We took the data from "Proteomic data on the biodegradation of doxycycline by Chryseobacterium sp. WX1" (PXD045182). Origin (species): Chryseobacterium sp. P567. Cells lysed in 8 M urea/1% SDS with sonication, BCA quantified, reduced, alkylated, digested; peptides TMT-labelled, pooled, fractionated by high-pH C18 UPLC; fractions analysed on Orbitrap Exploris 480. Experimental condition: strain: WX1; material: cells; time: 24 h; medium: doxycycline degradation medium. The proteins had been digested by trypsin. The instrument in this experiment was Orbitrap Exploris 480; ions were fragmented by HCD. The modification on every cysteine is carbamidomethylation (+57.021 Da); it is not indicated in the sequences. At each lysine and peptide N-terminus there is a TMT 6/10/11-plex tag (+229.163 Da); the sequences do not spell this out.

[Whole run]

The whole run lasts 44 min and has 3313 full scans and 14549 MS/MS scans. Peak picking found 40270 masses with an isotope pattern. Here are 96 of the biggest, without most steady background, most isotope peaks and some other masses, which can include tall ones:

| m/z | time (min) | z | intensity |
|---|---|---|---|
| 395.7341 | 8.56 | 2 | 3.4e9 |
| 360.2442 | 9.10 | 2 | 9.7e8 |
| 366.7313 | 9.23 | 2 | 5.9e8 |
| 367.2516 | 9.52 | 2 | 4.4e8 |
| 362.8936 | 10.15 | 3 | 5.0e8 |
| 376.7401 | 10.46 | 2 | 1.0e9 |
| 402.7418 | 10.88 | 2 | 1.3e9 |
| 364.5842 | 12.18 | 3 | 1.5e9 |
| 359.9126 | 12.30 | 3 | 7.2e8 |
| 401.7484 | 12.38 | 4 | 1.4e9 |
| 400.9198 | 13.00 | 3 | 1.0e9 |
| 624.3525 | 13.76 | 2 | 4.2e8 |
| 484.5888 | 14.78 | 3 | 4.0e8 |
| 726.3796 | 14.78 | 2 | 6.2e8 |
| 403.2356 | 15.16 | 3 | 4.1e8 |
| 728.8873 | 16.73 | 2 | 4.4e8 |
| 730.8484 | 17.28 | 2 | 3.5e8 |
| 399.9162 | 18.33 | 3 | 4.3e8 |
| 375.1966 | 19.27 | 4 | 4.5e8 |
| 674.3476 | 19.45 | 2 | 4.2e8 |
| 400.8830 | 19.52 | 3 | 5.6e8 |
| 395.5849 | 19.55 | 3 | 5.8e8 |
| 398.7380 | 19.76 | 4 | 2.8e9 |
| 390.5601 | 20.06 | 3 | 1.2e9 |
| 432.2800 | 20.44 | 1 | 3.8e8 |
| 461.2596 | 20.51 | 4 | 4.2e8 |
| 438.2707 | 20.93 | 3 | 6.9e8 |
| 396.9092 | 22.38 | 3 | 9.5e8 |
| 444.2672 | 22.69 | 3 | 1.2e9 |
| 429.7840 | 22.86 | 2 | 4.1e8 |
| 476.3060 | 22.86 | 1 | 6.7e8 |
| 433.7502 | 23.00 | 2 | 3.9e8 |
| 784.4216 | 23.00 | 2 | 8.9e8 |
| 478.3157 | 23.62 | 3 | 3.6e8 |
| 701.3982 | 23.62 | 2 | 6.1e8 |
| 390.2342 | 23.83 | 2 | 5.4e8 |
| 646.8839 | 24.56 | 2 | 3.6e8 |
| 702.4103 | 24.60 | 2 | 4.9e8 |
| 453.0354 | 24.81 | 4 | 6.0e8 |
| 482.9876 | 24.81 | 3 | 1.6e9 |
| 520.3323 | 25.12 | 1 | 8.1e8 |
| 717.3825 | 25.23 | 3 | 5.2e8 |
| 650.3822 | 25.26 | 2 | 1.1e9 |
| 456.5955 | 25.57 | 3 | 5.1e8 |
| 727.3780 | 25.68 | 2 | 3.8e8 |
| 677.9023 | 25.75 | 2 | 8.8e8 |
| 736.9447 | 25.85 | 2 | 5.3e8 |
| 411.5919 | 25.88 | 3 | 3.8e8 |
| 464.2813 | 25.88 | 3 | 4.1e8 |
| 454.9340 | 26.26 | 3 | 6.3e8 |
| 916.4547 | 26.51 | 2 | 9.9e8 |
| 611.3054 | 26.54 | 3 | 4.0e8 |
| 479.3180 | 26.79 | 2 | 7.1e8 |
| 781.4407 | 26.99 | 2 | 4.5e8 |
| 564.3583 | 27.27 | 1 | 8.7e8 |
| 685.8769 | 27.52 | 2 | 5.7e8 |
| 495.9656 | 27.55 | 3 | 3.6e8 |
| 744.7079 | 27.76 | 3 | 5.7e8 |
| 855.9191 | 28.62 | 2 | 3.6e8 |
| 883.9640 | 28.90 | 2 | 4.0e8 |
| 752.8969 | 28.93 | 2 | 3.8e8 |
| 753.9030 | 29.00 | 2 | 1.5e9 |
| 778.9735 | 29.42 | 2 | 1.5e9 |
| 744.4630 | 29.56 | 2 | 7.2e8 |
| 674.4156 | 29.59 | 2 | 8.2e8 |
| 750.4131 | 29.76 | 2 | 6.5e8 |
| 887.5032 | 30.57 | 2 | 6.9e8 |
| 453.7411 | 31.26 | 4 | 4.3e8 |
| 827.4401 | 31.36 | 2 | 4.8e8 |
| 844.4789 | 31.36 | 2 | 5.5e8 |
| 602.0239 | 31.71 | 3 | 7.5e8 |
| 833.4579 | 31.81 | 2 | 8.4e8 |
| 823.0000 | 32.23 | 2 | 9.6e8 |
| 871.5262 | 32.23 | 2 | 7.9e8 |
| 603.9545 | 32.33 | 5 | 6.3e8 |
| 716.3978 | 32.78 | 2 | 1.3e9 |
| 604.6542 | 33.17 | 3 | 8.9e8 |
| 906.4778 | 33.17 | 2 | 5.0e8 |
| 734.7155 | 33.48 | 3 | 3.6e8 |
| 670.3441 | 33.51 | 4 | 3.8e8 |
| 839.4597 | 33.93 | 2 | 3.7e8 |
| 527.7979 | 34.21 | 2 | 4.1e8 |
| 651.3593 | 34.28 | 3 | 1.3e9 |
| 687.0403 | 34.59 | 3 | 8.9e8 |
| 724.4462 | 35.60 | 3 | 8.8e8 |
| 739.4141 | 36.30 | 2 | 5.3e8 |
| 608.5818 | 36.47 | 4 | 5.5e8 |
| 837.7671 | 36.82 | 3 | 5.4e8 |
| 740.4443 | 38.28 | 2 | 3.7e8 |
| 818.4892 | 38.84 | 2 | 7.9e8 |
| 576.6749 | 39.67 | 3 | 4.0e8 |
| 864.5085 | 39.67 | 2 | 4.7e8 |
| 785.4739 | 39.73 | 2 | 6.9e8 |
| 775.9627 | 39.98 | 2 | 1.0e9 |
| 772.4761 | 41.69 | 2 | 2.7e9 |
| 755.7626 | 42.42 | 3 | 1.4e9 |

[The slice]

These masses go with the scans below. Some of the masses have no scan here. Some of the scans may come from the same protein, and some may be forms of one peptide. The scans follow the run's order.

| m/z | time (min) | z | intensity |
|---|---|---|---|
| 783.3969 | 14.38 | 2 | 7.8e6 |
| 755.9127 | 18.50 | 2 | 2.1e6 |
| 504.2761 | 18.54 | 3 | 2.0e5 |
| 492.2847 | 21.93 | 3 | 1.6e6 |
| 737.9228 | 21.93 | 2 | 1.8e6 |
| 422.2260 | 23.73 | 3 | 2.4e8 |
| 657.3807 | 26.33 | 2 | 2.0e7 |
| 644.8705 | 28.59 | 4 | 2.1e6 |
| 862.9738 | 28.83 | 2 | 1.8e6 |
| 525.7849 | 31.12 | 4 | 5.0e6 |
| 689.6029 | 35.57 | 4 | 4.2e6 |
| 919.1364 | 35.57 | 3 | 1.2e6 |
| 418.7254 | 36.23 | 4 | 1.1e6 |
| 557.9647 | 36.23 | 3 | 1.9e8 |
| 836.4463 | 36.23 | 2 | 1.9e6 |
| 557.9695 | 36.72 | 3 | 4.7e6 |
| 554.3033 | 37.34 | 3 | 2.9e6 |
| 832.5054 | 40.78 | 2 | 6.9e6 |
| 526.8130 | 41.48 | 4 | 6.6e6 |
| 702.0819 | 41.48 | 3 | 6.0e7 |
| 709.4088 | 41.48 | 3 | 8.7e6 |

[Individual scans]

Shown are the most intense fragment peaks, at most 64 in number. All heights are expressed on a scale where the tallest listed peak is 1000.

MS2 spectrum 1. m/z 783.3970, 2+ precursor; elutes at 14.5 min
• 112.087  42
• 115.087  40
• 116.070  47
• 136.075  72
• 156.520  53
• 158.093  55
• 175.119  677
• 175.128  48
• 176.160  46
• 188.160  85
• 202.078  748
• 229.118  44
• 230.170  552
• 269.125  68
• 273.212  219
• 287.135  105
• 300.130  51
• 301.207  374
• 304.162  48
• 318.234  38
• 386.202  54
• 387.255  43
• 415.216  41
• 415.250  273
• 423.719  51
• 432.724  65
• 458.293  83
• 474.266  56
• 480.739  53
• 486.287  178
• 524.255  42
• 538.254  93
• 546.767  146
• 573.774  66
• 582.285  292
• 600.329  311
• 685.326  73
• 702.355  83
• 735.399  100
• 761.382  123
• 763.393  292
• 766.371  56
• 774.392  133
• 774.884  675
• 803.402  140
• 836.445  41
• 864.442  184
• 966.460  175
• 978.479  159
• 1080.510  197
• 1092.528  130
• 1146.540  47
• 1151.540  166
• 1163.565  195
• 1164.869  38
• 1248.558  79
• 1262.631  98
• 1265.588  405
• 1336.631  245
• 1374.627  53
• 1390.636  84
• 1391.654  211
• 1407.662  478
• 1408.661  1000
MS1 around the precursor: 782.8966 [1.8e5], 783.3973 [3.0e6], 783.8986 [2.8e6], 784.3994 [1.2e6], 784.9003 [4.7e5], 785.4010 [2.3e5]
Identified fragments: {"175.119": "y1 +R", "304.162": "y2 +E", "474.266": "y4 +AV", "702.355": "y6 +NN", "803.402": "y7 +T", "966.460": "y8 +Y", "1080.510": "y9 +N", "1151.540": "y10 +A", "1265.588": "y11 +N", "301.207": "b1 +A", "415.250": "b2 +N", "486.287": "b3 +A", "600.329": "b4 +N", "763.393": "b5 +Y", "864.442": "b6 +T", "978.479": "b7 +N", "1092.528": "b8 +N", "1163.565": "b9 +A", "1262.631": "b10 +V", "158.093": "y1-NH3", "287.135": "y2-NH3", "386.202": "y3-NH3", "685.326": "y6-NH3", "1248.558": "y11-NH3", "1146.540": "b9-NH3", "273.212": "a1", "387.255": "a2", "458.293": "a3", "735.399": "a5", "836.445": "a6", "774.392": "prec-H2O 2+", "774.884": "prec-NH3 2+", "229.118": "int(VE)", "300.130": "int(NAN)", "112.087": "imm. R-NH3", "136.075": "imm. Y", "230.170": "intact tag"}
Top candidate: ANANYTNNAVER
Assignment confidence: 0.99

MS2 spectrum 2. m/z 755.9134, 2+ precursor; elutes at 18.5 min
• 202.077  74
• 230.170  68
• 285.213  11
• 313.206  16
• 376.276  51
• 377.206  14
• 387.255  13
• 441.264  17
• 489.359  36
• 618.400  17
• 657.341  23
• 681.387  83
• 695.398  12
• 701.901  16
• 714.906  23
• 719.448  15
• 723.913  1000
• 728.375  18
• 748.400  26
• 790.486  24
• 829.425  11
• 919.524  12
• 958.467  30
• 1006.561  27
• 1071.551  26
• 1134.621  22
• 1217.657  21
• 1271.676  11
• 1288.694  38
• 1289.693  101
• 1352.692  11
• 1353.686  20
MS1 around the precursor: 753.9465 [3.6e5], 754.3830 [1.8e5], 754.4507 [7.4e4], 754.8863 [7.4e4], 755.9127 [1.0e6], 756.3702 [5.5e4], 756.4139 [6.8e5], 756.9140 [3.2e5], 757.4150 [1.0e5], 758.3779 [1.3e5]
Identified fragments: {"376.276": "y1 +K", "489.359": "y2 +I", "618.400": "y3 +E", "719.448": "y4 +T", "790.486": "y5 +A", "919.524": "y6 +E", "1006.561": "y7 +S", "1134.621": "y8 +Q", "377.206": "b1 +M[Oxidation]", "441.264": "b2-CH4SO", "657.341": "b4-CH4SO", "728.375": "b5-CH4SO", "829.425": "b6-CH4SO", "958.467": "b7-CH4SO", "1071.551": "b8-CH4SO", "723.913": "prec-CH4SO 2+", "230.170": "intact tag"}
Top candidate: M[Oxidation]QSEATEIK
Assignment confidence: 0.90

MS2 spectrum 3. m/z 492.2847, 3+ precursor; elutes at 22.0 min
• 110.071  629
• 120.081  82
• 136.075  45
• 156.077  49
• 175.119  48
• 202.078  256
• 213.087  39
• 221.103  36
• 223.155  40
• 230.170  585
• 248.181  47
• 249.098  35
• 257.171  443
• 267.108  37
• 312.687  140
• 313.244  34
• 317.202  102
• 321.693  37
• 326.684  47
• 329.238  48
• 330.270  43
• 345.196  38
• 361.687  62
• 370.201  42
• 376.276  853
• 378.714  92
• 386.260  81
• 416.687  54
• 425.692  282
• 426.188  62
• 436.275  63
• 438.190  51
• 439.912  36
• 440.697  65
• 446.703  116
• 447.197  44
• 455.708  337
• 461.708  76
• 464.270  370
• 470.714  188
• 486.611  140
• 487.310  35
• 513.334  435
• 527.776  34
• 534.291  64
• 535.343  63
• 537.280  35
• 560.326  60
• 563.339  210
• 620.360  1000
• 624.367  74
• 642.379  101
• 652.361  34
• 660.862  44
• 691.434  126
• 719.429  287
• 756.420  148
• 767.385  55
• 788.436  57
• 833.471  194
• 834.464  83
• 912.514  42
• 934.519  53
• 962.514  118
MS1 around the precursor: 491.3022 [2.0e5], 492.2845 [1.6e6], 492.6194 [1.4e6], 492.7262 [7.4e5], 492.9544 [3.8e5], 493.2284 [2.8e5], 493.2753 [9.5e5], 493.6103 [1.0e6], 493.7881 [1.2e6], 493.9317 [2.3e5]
Identified fragments: {"376.276": "y1 +K", "513.334": "y2 +H", "257.171": "y2 2+", "642.379": "y3 +E", "321.693": "y3 2+", "756.420": "y4 +N", "378.714": "y4 2+", "912.514": "y6 +GV", "317.202": "b1 +S", "464.270": "b2 +F", "563.339": "b3 +V", "620.360": "b4 +G", "719.429": "b5 +V", "833.471": "b6 +N", "962.514": "b7 +E", "624.367": "y3-H2O", "312.687": "y3-H2O 2+", "370.201": "y4-NH3 2+", "436.275": "a2", "535.343": "a3", "691.434": "a5", "934.519": "a7", "486.611": "prec-NH3 3+", "249.098": "int(EH-H2O)", "267.108": "int(EH)", "110.071": "imm. H", "120.081": "imm. F", "230.170": "intact tag"}
Top candidate: SFVGVNEHK
Assignment confidence: 0.99

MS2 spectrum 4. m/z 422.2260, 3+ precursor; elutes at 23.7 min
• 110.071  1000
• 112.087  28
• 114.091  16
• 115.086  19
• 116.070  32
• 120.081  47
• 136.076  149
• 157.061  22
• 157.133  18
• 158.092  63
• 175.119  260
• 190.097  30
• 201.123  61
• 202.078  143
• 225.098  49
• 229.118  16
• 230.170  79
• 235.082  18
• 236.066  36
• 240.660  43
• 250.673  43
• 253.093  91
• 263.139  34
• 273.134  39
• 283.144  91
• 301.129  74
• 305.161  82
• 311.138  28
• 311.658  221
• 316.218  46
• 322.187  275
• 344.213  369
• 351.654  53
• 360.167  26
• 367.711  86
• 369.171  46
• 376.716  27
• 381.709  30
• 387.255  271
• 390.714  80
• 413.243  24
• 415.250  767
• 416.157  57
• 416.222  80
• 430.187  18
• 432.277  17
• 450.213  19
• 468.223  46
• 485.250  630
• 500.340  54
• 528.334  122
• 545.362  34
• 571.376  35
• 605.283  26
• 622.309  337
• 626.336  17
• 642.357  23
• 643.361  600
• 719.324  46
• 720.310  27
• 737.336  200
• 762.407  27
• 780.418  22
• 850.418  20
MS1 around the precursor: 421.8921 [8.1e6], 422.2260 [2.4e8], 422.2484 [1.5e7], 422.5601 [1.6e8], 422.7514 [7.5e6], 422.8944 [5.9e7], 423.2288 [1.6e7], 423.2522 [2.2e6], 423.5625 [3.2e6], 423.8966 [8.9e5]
Identified fragments: {"175.119": "y1 +R", "322.187": "y2 +F", "485.250": "y3 +Y", "622.309": "y4 +H", "311.658": "y4 2+", "737.336": "y5 +D", "369.171": "y5 2+", "850.418": "y6 +I", "344.213": "b1 +N", "415.250": "b2 +A", "528.334": "b3 +I", "643.361": "b4 +D", "780.418": "b5 +H", "390.714": "b5 2+", "158.092": "y1-NH3", "305.161": "y2-NH3", "468.223": "y3-NH3", "605.283": "y4-NH3", "719.324": "y5-H2O", "720.310": "y5-NH3", "360.167": "y5-H2O 2+", "626.336": "b4-NH3", "762.407": "b5-H2O", "381.709": "b5-H2O 2+", "316.218": "a1", "387.255": "a2", "500.340": "a3", "416.222": "prec-H2O 3+", "201.123": "int(ID-CO)", "225.098": "int(DH-CO)", "229.118": "int(ID)", "253.093": "int(DH)", "273.134": "int(HY-CO)", "283.144": "int(YF-CO)", "301.129": "int(HY)", "311.138": "int(YF)", "416.157": "int(DHY)", "110.071": "imm. H", "112.087": "imm. R-NH3", "120.081": "imm. F", "136.076": "imm. Y", "230.170": "intact tag"}
Top candidate: NAIDHYFR
Assignment confidence: 0.99

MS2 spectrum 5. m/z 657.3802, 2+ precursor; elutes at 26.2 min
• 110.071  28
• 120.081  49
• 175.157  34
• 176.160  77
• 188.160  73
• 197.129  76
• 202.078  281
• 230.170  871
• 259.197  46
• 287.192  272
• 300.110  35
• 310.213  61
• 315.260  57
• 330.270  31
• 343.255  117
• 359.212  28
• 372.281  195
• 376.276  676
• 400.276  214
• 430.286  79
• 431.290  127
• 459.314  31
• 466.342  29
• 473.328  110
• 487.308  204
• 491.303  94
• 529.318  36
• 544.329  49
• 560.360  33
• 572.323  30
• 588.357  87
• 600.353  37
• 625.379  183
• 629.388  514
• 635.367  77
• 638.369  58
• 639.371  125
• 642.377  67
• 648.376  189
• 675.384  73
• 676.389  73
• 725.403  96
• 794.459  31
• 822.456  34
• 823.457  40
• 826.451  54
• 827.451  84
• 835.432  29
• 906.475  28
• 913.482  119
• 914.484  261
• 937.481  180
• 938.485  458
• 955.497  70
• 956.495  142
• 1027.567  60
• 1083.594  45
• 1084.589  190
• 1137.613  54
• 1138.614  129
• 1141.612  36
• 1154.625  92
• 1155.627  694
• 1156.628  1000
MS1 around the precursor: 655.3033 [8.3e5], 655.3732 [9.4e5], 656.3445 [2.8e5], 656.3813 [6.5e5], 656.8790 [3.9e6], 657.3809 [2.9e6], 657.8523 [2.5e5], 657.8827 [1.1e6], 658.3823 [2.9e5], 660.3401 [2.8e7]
Identified fragments: {"376.276": "y1 +K", "491.303": "y2 +D", "638.369": "y3 +F", "725.403": "y4 +S", "826.451": "y5 +T", "913.482": "y6 +S", "287.192": "b1 +G", "400.276": "b2 +I", "487.308": "b3 +S", "588.357": "b4 +T", "675.384": "b5 +S", "822.456": "b6 +F", "937.481": "b7 +D", "259.197": "a1", "372.281": "a2", "459.314": "a3", "560.360": "a4", "794.459": "a6", "120.081": "imm. F", "230.170": "intact tag", "639.371": "y3 isotope", "676.389": "b5 isotope", "823.457": "b6 isotope", "827.451": "y5 isotope", "914.484": "y6 isotope", "938.485": "b7 isotope"}
Top candidate: GISTSFDK selected as M+1
Assignment confidence: 0.99

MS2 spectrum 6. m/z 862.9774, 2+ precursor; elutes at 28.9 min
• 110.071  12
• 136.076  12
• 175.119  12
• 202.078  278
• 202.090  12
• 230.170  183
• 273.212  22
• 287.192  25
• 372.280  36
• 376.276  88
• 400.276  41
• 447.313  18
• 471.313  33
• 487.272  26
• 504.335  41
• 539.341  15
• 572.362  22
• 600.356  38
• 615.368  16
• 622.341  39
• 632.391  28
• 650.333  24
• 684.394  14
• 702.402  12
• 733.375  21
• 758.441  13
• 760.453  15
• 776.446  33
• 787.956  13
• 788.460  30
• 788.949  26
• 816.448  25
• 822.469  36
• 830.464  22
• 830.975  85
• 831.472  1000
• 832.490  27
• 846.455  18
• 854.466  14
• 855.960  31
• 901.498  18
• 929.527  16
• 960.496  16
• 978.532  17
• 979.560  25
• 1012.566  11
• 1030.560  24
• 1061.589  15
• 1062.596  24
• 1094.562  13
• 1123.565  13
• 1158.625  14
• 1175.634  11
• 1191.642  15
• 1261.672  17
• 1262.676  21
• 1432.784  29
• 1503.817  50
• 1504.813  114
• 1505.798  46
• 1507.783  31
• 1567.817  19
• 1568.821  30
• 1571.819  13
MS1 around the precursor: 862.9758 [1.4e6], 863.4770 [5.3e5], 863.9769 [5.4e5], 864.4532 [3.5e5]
Identified fragments: {"376.276": "y1 +K", "447.313": "y2 +A", "504.335": "y3 +G", "632.391": "y4 +Q", "760.453": "y5 +Q", "287.192": "b1 +G", "400.276": "b2 +I", "471.313": "b3 +A", "600.356": "b4 +E", "615.368": "y4-NH3", "1061.589": "y8-CH4SO", "1261.672": "y10-CH4SO", "830.464": "b6-CH4SO", "901.498": "b7-CH4SO", "372.280": "a2", "572.362": "a4", "830.975": "prec-CH4SO 2+", "854.466": "prec-NH3 2+", "230.170": "intact tag", "1262.676": "y10-CH4SO isotope"}
Top candidate: GIAEM[Oxidation]FAQQGAK
Assignment confidence: 0.99

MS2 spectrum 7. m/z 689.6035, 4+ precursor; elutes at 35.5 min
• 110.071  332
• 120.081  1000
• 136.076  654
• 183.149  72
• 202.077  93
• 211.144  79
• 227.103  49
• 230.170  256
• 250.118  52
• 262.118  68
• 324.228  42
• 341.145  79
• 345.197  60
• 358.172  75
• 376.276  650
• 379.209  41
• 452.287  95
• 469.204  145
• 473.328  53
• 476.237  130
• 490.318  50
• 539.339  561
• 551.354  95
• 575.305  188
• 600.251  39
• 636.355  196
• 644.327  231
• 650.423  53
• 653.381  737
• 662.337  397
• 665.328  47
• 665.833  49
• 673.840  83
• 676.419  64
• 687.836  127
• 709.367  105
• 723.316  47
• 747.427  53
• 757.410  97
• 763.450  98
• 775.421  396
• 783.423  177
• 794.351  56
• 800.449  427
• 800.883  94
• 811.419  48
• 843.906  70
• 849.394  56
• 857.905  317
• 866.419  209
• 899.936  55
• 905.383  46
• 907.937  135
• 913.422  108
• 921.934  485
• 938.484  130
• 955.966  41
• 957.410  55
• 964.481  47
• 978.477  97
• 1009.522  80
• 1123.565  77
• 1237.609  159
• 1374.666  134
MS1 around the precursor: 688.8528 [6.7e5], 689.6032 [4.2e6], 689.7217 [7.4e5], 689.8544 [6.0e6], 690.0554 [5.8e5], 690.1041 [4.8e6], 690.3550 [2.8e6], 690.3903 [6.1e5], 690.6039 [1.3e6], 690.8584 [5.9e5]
Identified fragments: {"376.276": "y1 +K", "539.339": "y2 +Y", "653.381": "y3 +N", "800.449": "y4 +F", "345.197": "b1 +D", "476.237": "b2 +M", "575.305": "b3 +V", "662.337": "b4 +S", "775.421": "b5 +I", "938.484": "b6 +Y", "1009.522": "b7 +A", "1123.565": "b8 +N", "1237.609": "b9 +N", "1374.666": "b10 +H", "687.836": "b10 2+", "800.883": "b12 2+ +PE", "857.905": "b13 2+ +N", "921.934": "b14 2+ +Q", "978.477": "b15 2+ +L", "636.355": "y3-NH3", "783.423": "y4-NH3", "644.327": "b4-H2O", "757.410": "b5-H2O", "849.394": "b13-NH3 2+", "913.422": "b14-NH3 2+", "747.427": "a5", "227.103": "int(PE)", "262.118": "int(FN)", "341.145": "int(PEN)", "469.204": "int(PENQ)", "110.071": "imm. H", "120.081": "imm. F", "136.076": "imm. Y", "230.170": "intact tag"}
Top candidate: DMVSIYANNHPENQLFNYK
Assignment confidence: 0.99

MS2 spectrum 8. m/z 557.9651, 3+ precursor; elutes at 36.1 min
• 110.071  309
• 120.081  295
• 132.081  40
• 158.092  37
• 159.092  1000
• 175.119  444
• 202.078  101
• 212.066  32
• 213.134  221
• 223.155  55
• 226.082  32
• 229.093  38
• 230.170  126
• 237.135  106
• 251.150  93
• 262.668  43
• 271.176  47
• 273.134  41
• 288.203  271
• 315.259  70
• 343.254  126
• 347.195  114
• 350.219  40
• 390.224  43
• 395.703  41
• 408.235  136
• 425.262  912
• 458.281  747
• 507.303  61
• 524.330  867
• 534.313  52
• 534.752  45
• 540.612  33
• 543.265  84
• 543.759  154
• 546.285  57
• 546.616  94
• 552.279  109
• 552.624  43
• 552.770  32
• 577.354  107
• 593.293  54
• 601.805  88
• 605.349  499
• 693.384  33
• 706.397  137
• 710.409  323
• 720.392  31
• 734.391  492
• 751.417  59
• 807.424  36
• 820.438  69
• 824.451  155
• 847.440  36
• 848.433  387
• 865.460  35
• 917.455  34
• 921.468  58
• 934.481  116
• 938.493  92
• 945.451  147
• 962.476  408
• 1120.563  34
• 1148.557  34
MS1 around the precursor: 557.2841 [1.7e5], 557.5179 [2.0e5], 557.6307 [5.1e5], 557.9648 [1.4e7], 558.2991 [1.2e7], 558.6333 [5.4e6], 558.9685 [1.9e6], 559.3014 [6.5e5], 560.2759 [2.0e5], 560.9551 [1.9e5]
Identified fragments: {"175.119": "y1 +R", "288.203": "y2 +L", "425.262": "y3 +H", "213.134": "y3 2+", "524.330": "y4 +V", "262.668": "y4 2+", "710.409": "y5 +W", "824.451": "y6 +N", "938.493": "y7 +N", "343.254": "b1 +I", "458.281": "b2 +D", "605.349": "b3 +F", "734.391": "b4 +E", "848.433": "b5 +N", "962.476": "b6 +N", "1148.557": "b7 +W", "158.092": "y1-NH3", "271.176": "y2-NH3", "408.235": "y3-NH3", "507.303": "y4-NH3", "693.384": "y5-NH3", "347.195": "y5-NH3 2+", "807.424": "y6-NH3", "921.468": "y7-NH3", "945.451": "b6-NH3", "315.259": "a1", "577.354": "a3", "706.397": "a4", "820.438": "a5", "934.481": "a6", "1120.563": "a7", "223.155": "int(HL-CO)", "229.093": "int(NN)", "237.135": "int(VH)", "251.150": "int(HL)", "350.219": "int(VHL)", "110.071": "imm. H", "120.081": "imm. F", "159.092": "imm. W", "230.170": "intact tag"}
Top candidate: IDFENNWVHLR
Assignment confidence: 0.99

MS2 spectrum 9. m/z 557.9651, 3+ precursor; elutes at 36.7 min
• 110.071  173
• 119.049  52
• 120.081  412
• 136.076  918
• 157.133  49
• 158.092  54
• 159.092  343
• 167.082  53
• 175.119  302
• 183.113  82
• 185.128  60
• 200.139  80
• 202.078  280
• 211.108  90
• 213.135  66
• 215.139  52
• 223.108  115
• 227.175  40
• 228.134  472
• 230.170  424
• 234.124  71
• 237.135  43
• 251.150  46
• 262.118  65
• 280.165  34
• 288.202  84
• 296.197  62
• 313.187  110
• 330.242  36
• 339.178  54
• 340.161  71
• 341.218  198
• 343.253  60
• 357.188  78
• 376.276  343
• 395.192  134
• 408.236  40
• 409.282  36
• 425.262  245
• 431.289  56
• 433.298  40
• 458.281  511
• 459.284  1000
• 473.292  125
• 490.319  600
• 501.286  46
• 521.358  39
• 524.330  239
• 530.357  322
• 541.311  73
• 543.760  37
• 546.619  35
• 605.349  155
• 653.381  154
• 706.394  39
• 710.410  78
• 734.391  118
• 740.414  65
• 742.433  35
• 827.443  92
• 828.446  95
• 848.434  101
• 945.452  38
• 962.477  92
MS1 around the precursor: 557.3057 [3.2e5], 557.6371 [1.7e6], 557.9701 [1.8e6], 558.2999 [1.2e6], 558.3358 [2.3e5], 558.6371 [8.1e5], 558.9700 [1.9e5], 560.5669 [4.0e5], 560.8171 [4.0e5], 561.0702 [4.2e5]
The same precursor as scan 8. Shared peaks include scan 8's b5, b6, y1, y2, y3, y3 2+, y4 and y5.
Identified fragments: {"175.119": "y1 +R", "288.202": "y2 +L", "425.262": "y3 +H", "213.135": "y3 2+", "524.330": "y4 +V", "710.410": "y5 +W", "343.253": "b1 +I", "458.281": "b2 +D", "605.349": "b3 +F", "734.391": "b4 +E", "848.434": "b5 +N", "962.477": "b6 +N", "158.092": "y1-NH3", "408.236": "y3-NH3", "945.452": "b6-NH3", "706.394": "a4", "110.071": "imm. H", "120.081": "imm. F", "159.092": "imm. W", "230.170": "intact tag"}
Top candidate: IDFENNWVHLR
Assignment confidence: 0.99

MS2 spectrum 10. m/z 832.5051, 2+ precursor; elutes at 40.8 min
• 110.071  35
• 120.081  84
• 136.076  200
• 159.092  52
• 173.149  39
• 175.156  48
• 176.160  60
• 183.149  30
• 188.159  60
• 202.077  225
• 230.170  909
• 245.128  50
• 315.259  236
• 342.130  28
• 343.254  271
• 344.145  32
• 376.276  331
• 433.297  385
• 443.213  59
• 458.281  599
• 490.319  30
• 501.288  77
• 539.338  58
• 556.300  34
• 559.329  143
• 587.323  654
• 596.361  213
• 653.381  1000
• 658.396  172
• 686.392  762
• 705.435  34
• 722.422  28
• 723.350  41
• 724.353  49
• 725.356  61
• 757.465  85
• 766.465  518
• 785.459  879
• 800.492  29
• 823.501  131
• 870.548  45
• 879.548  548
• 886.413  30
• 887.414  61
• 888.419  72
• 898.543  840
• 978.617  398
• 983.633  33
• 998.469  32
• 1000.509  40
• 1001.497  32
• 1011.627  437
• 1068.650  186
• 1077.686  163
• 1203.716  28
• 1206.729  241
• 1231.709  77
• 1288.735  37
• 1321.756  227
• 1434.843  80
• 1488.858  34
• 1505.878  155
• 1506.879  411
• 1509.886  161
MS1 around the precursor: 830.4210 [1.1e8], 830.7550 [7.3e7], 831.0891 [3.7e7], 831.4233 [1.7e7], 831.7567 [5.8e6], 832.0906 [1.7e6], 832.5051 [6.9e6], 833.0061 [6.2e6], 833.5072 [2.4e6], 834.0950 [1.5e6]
Identified fragments: {"376.276": "y1 +K", "433.297": "y2 +G", "596.361": "y3 +Y", "653.381": "y4 +G", "766.465": "y5 +I", "879.548": "y6 +L", "978.617": "y7 +V", "1077.686": "y8 +V", "1206.729": "y9 +E", "1321.756": "y10 +D", "343.254": "b1 +I", "458.281": "b2 +D", "587.323": "b3 +E", "686.392": "b4 +V", "785.459": "b5 +V", "898.543": "b6 +L", "1011.627": "b7 +I", "1068.650": "b8 +G", "1231.709": "b9 +Y", "1288.735": "b10 +G", "315.259": "a1", "559.329": "a3", "658.396": "a4", "757.465": "a5", "870.548": "a6", "983.633": "a7", "1203.716": "a9", "823.501": "prec-H2O 2+", "344.145": "int(DEV)", "443.213": "int(DEVV)", "136.076": "imm. Y", "230.170": "intact tag"}
Top candidate: IDEVVLIGYGK
Assignment confidence: 0.99

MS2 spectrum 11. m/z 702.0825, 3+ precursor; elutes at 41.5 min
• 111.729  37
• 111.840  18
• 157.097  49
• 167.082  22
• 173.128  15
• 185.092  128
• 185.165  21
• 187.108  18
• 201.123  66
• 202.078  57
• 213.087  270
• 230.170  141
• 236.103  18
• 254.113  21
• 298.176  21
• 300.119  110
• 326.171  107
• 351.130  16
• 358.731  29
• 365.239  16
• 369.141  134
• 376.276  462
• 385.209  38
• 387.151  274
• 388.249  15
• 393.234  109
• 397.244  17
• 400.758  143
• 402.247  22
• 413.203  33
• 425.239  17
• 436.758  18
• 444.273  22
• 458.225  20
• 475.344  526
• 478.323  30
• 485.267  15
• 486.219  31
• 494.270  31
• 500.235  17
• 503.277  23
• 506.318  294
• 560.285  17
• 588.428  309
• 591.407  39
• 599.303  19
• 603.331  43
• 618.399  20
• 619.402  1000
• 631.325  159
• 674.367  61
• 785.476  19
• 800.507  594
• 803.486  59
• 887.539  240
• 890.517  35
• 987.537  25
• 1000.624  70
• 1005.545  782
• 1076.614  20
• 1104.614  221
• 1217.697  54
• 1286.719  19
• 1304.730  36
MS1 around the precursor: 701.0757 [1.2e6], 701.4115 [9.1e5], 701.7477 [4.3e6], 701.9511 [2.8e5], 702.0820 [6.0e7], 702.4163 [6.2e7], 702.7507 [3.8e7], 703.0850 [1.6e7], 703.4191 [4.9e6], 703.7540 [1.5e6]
Identified fragments: {"376.276": "y1 +K", "475.344": "y2 +V", "588.428": "y3 +I", "800.507": "y5 +PD", "400.758": "y5 2+", "887.539": "y6 +S", "444.273": "y6 2+", "1000.624": "y7 +L", "393.234": "b1 +Y", "506.318": "b2 +L", "619.402": "b3 +L", "803.486": "b5 +PS", "890.517": "b6 +S", "1005.545": "b7 +D", "1104.614": "b8 +V", "1217.697": "b9 +L", "1304.730": "b10 +S", "785.476": "b5-H2O", "987.537": "b7-H2O", "1286.719": "b10-H2O", "365.239": "a1", "478.323": "a2", "591.407": "a3", "1076.614": "a8", "157.097": "int(PS-CO)", "167.082": "int(PS-H2O)", "173.128": "int(LS-CO)", "185.092": "int(PS)", "201.123": "int(LS)", "213.087": "int(PD)", "298.176": "int(LPS)", "300.119": "int(SPD)", "326.171": "int(PDI)", "385.209": "int(LPSS)", "387.151": "int(PSSD)", "397.244": "int(VLSP)", "413.203": "int(LSPD)", "425.239": "int(PDIV)", "486.219": "int(PSSDV)", "599.303": "int(PSSDVL)", "230.170": "intact tag"}
Top candidate: YLLPSSDVLSPDIVK
Assignment confidence: 0.99

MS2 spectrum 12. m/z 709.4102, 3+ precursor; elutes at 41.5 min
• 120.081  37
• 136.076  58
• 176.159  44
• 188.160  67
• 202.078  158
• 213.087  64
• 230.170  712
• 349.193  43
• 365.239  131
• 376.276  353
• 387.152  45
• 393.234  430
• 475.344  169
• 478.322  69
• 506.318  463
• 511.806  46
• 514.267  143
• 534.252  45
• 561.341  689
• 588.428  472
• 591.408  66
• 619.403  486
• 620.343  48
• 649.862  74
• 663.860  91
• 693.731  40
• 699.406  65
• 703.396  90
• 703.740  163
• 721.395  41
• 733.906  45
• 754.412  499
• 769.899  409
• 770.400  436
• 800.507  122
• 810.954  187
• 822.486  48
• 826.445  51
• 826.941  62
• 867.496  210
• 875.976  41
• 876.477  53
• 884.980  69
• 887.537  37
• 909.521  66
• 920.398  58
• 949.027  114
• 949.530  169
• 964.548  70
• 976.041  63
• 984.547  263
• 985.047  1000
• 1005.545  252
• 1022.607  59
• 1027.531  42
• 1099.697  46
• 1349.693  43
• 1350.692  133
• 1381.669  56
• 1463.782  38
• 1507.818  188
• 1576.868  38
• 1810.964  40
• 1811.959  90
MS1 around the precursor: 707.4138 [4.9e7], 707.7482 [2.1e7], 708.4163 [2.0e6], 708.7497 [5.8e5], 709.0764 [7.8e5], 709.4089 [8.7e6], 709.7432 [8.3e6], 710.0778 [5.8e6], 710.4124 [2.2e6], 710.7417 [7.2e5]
Identified fragments: no assignments
Top candidate: not identified

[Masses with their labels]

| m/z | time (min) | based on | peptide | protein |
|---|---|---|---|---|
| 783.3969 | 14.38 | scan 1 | ANANYTNNAVER | a variant or close relative of Carboxypeptidase regulatory-like domain-containing protein (A0A411DS73) |
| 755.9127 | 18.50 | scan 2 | M[Oxidation]QSEATEIK | Carboxypeptidase regulatory-like domain-containing protein (A0A411DS73) |
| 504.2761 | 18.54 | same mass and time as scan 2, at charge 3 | M[Oxidation]QSEATEIK | Carboxypeptidase regulatory-like domain-containing protein (A0A411DS73) |
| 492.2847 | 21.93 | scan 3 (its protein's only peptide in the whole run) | SFVGVNEHK | DUF5074 domain-containing protein (A0A411DNU2) (rests on one peptide) |
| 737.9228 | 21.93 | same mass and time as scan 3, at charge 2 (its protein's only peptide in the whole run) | SFVGVNEHK | DUF5074 domain-containing protein (A0A411DNU2) (rests on one peptide) |
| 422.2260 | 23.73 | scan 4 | NAIDHYFR | Uroporphyrinogen-III synthase (A0A411DUC1) |
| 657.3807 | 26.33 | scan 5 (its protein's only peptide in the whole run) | GISTSFDK selected as M+1 | ATP-binding cassette domain-containing protein (A0A2P1DW00) (rests on one peptide) |
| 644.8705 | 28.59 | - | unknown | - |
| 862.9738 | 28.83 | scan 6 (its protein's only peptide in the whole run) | GIAEM[Oxidation]FAQQGAK | fabG (rests on one peptide) |
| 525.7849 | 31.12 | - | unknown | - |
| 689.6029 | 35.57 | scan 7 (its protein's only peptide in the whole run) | DMVSIYANNHPENQLFNYK | Uncharacterized protein (A0A1Z3W682) (rests on one peptide) |
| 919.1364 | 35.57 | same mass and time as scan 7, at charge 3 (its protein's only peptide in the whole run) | DMVSIYANNHPENQLFNYK | Uncharacterized protein (A0A1Z3W682) (rests on one peptide) |
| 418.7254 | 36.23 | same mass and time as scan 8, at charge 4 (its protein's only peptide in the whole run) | IDFENNWVHLR | Phosphoglucosamine mutase (A0A0N0ZUZ3) (rests on one peptide) |
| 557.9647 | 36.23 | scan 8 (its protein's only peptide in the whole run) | IDFENNWVHLR | Phosphoglucosamine mutase (A0A0N0ZUZ3) (rests on one peptide) |
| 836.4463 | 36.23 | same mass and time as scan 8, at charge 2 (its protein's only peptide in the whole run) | IDFENNWVHLR | Phosphoglucosamine mutase (A0A0N0ZUZ3) (rests on one peptide) |
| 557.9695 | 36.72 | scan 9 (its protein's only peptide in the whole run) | IDFENNWVHLR | Phosphoglucosamine mutase (A0A0N0ZUZ3) (rests on one peptide) |
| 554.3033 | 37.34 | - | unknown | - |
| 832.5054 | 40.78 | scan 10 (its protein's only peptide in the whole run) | IDEVVLIGYGK | a variant or close relative of SusC/RagA family TonB-linked outer membrane protein (A0A4U8VJA6) (rests on one peptide) |
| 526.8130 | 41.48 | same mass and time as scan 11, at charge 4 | YLLPSSDVLSPDIVK | Uroporphyrinogen-III synthase (A0A411DUC1) |
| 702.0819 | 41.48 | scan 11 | YLLPSSDVLSPDIVK | Uroporphyrinogen-III synthase (A0A411DUC1) |
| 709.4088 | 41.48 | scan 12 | unknown | - |

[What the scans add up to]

- Scans 1 and 2: 2 peptides of Carboxypeptidase regulatory-like domain-containing protein (EU348_19340, A0A411DS73, Chryseobacterium indologenes) or of its close relatives.
- Scans 4 and 11: 2 peptides of Uroporphyrinogen-III synthase (EU348_17745, A0A411DUC1, Chryseobacterium indologenes). These scans cover residues 65-72 and 131-145 of its 246 residues.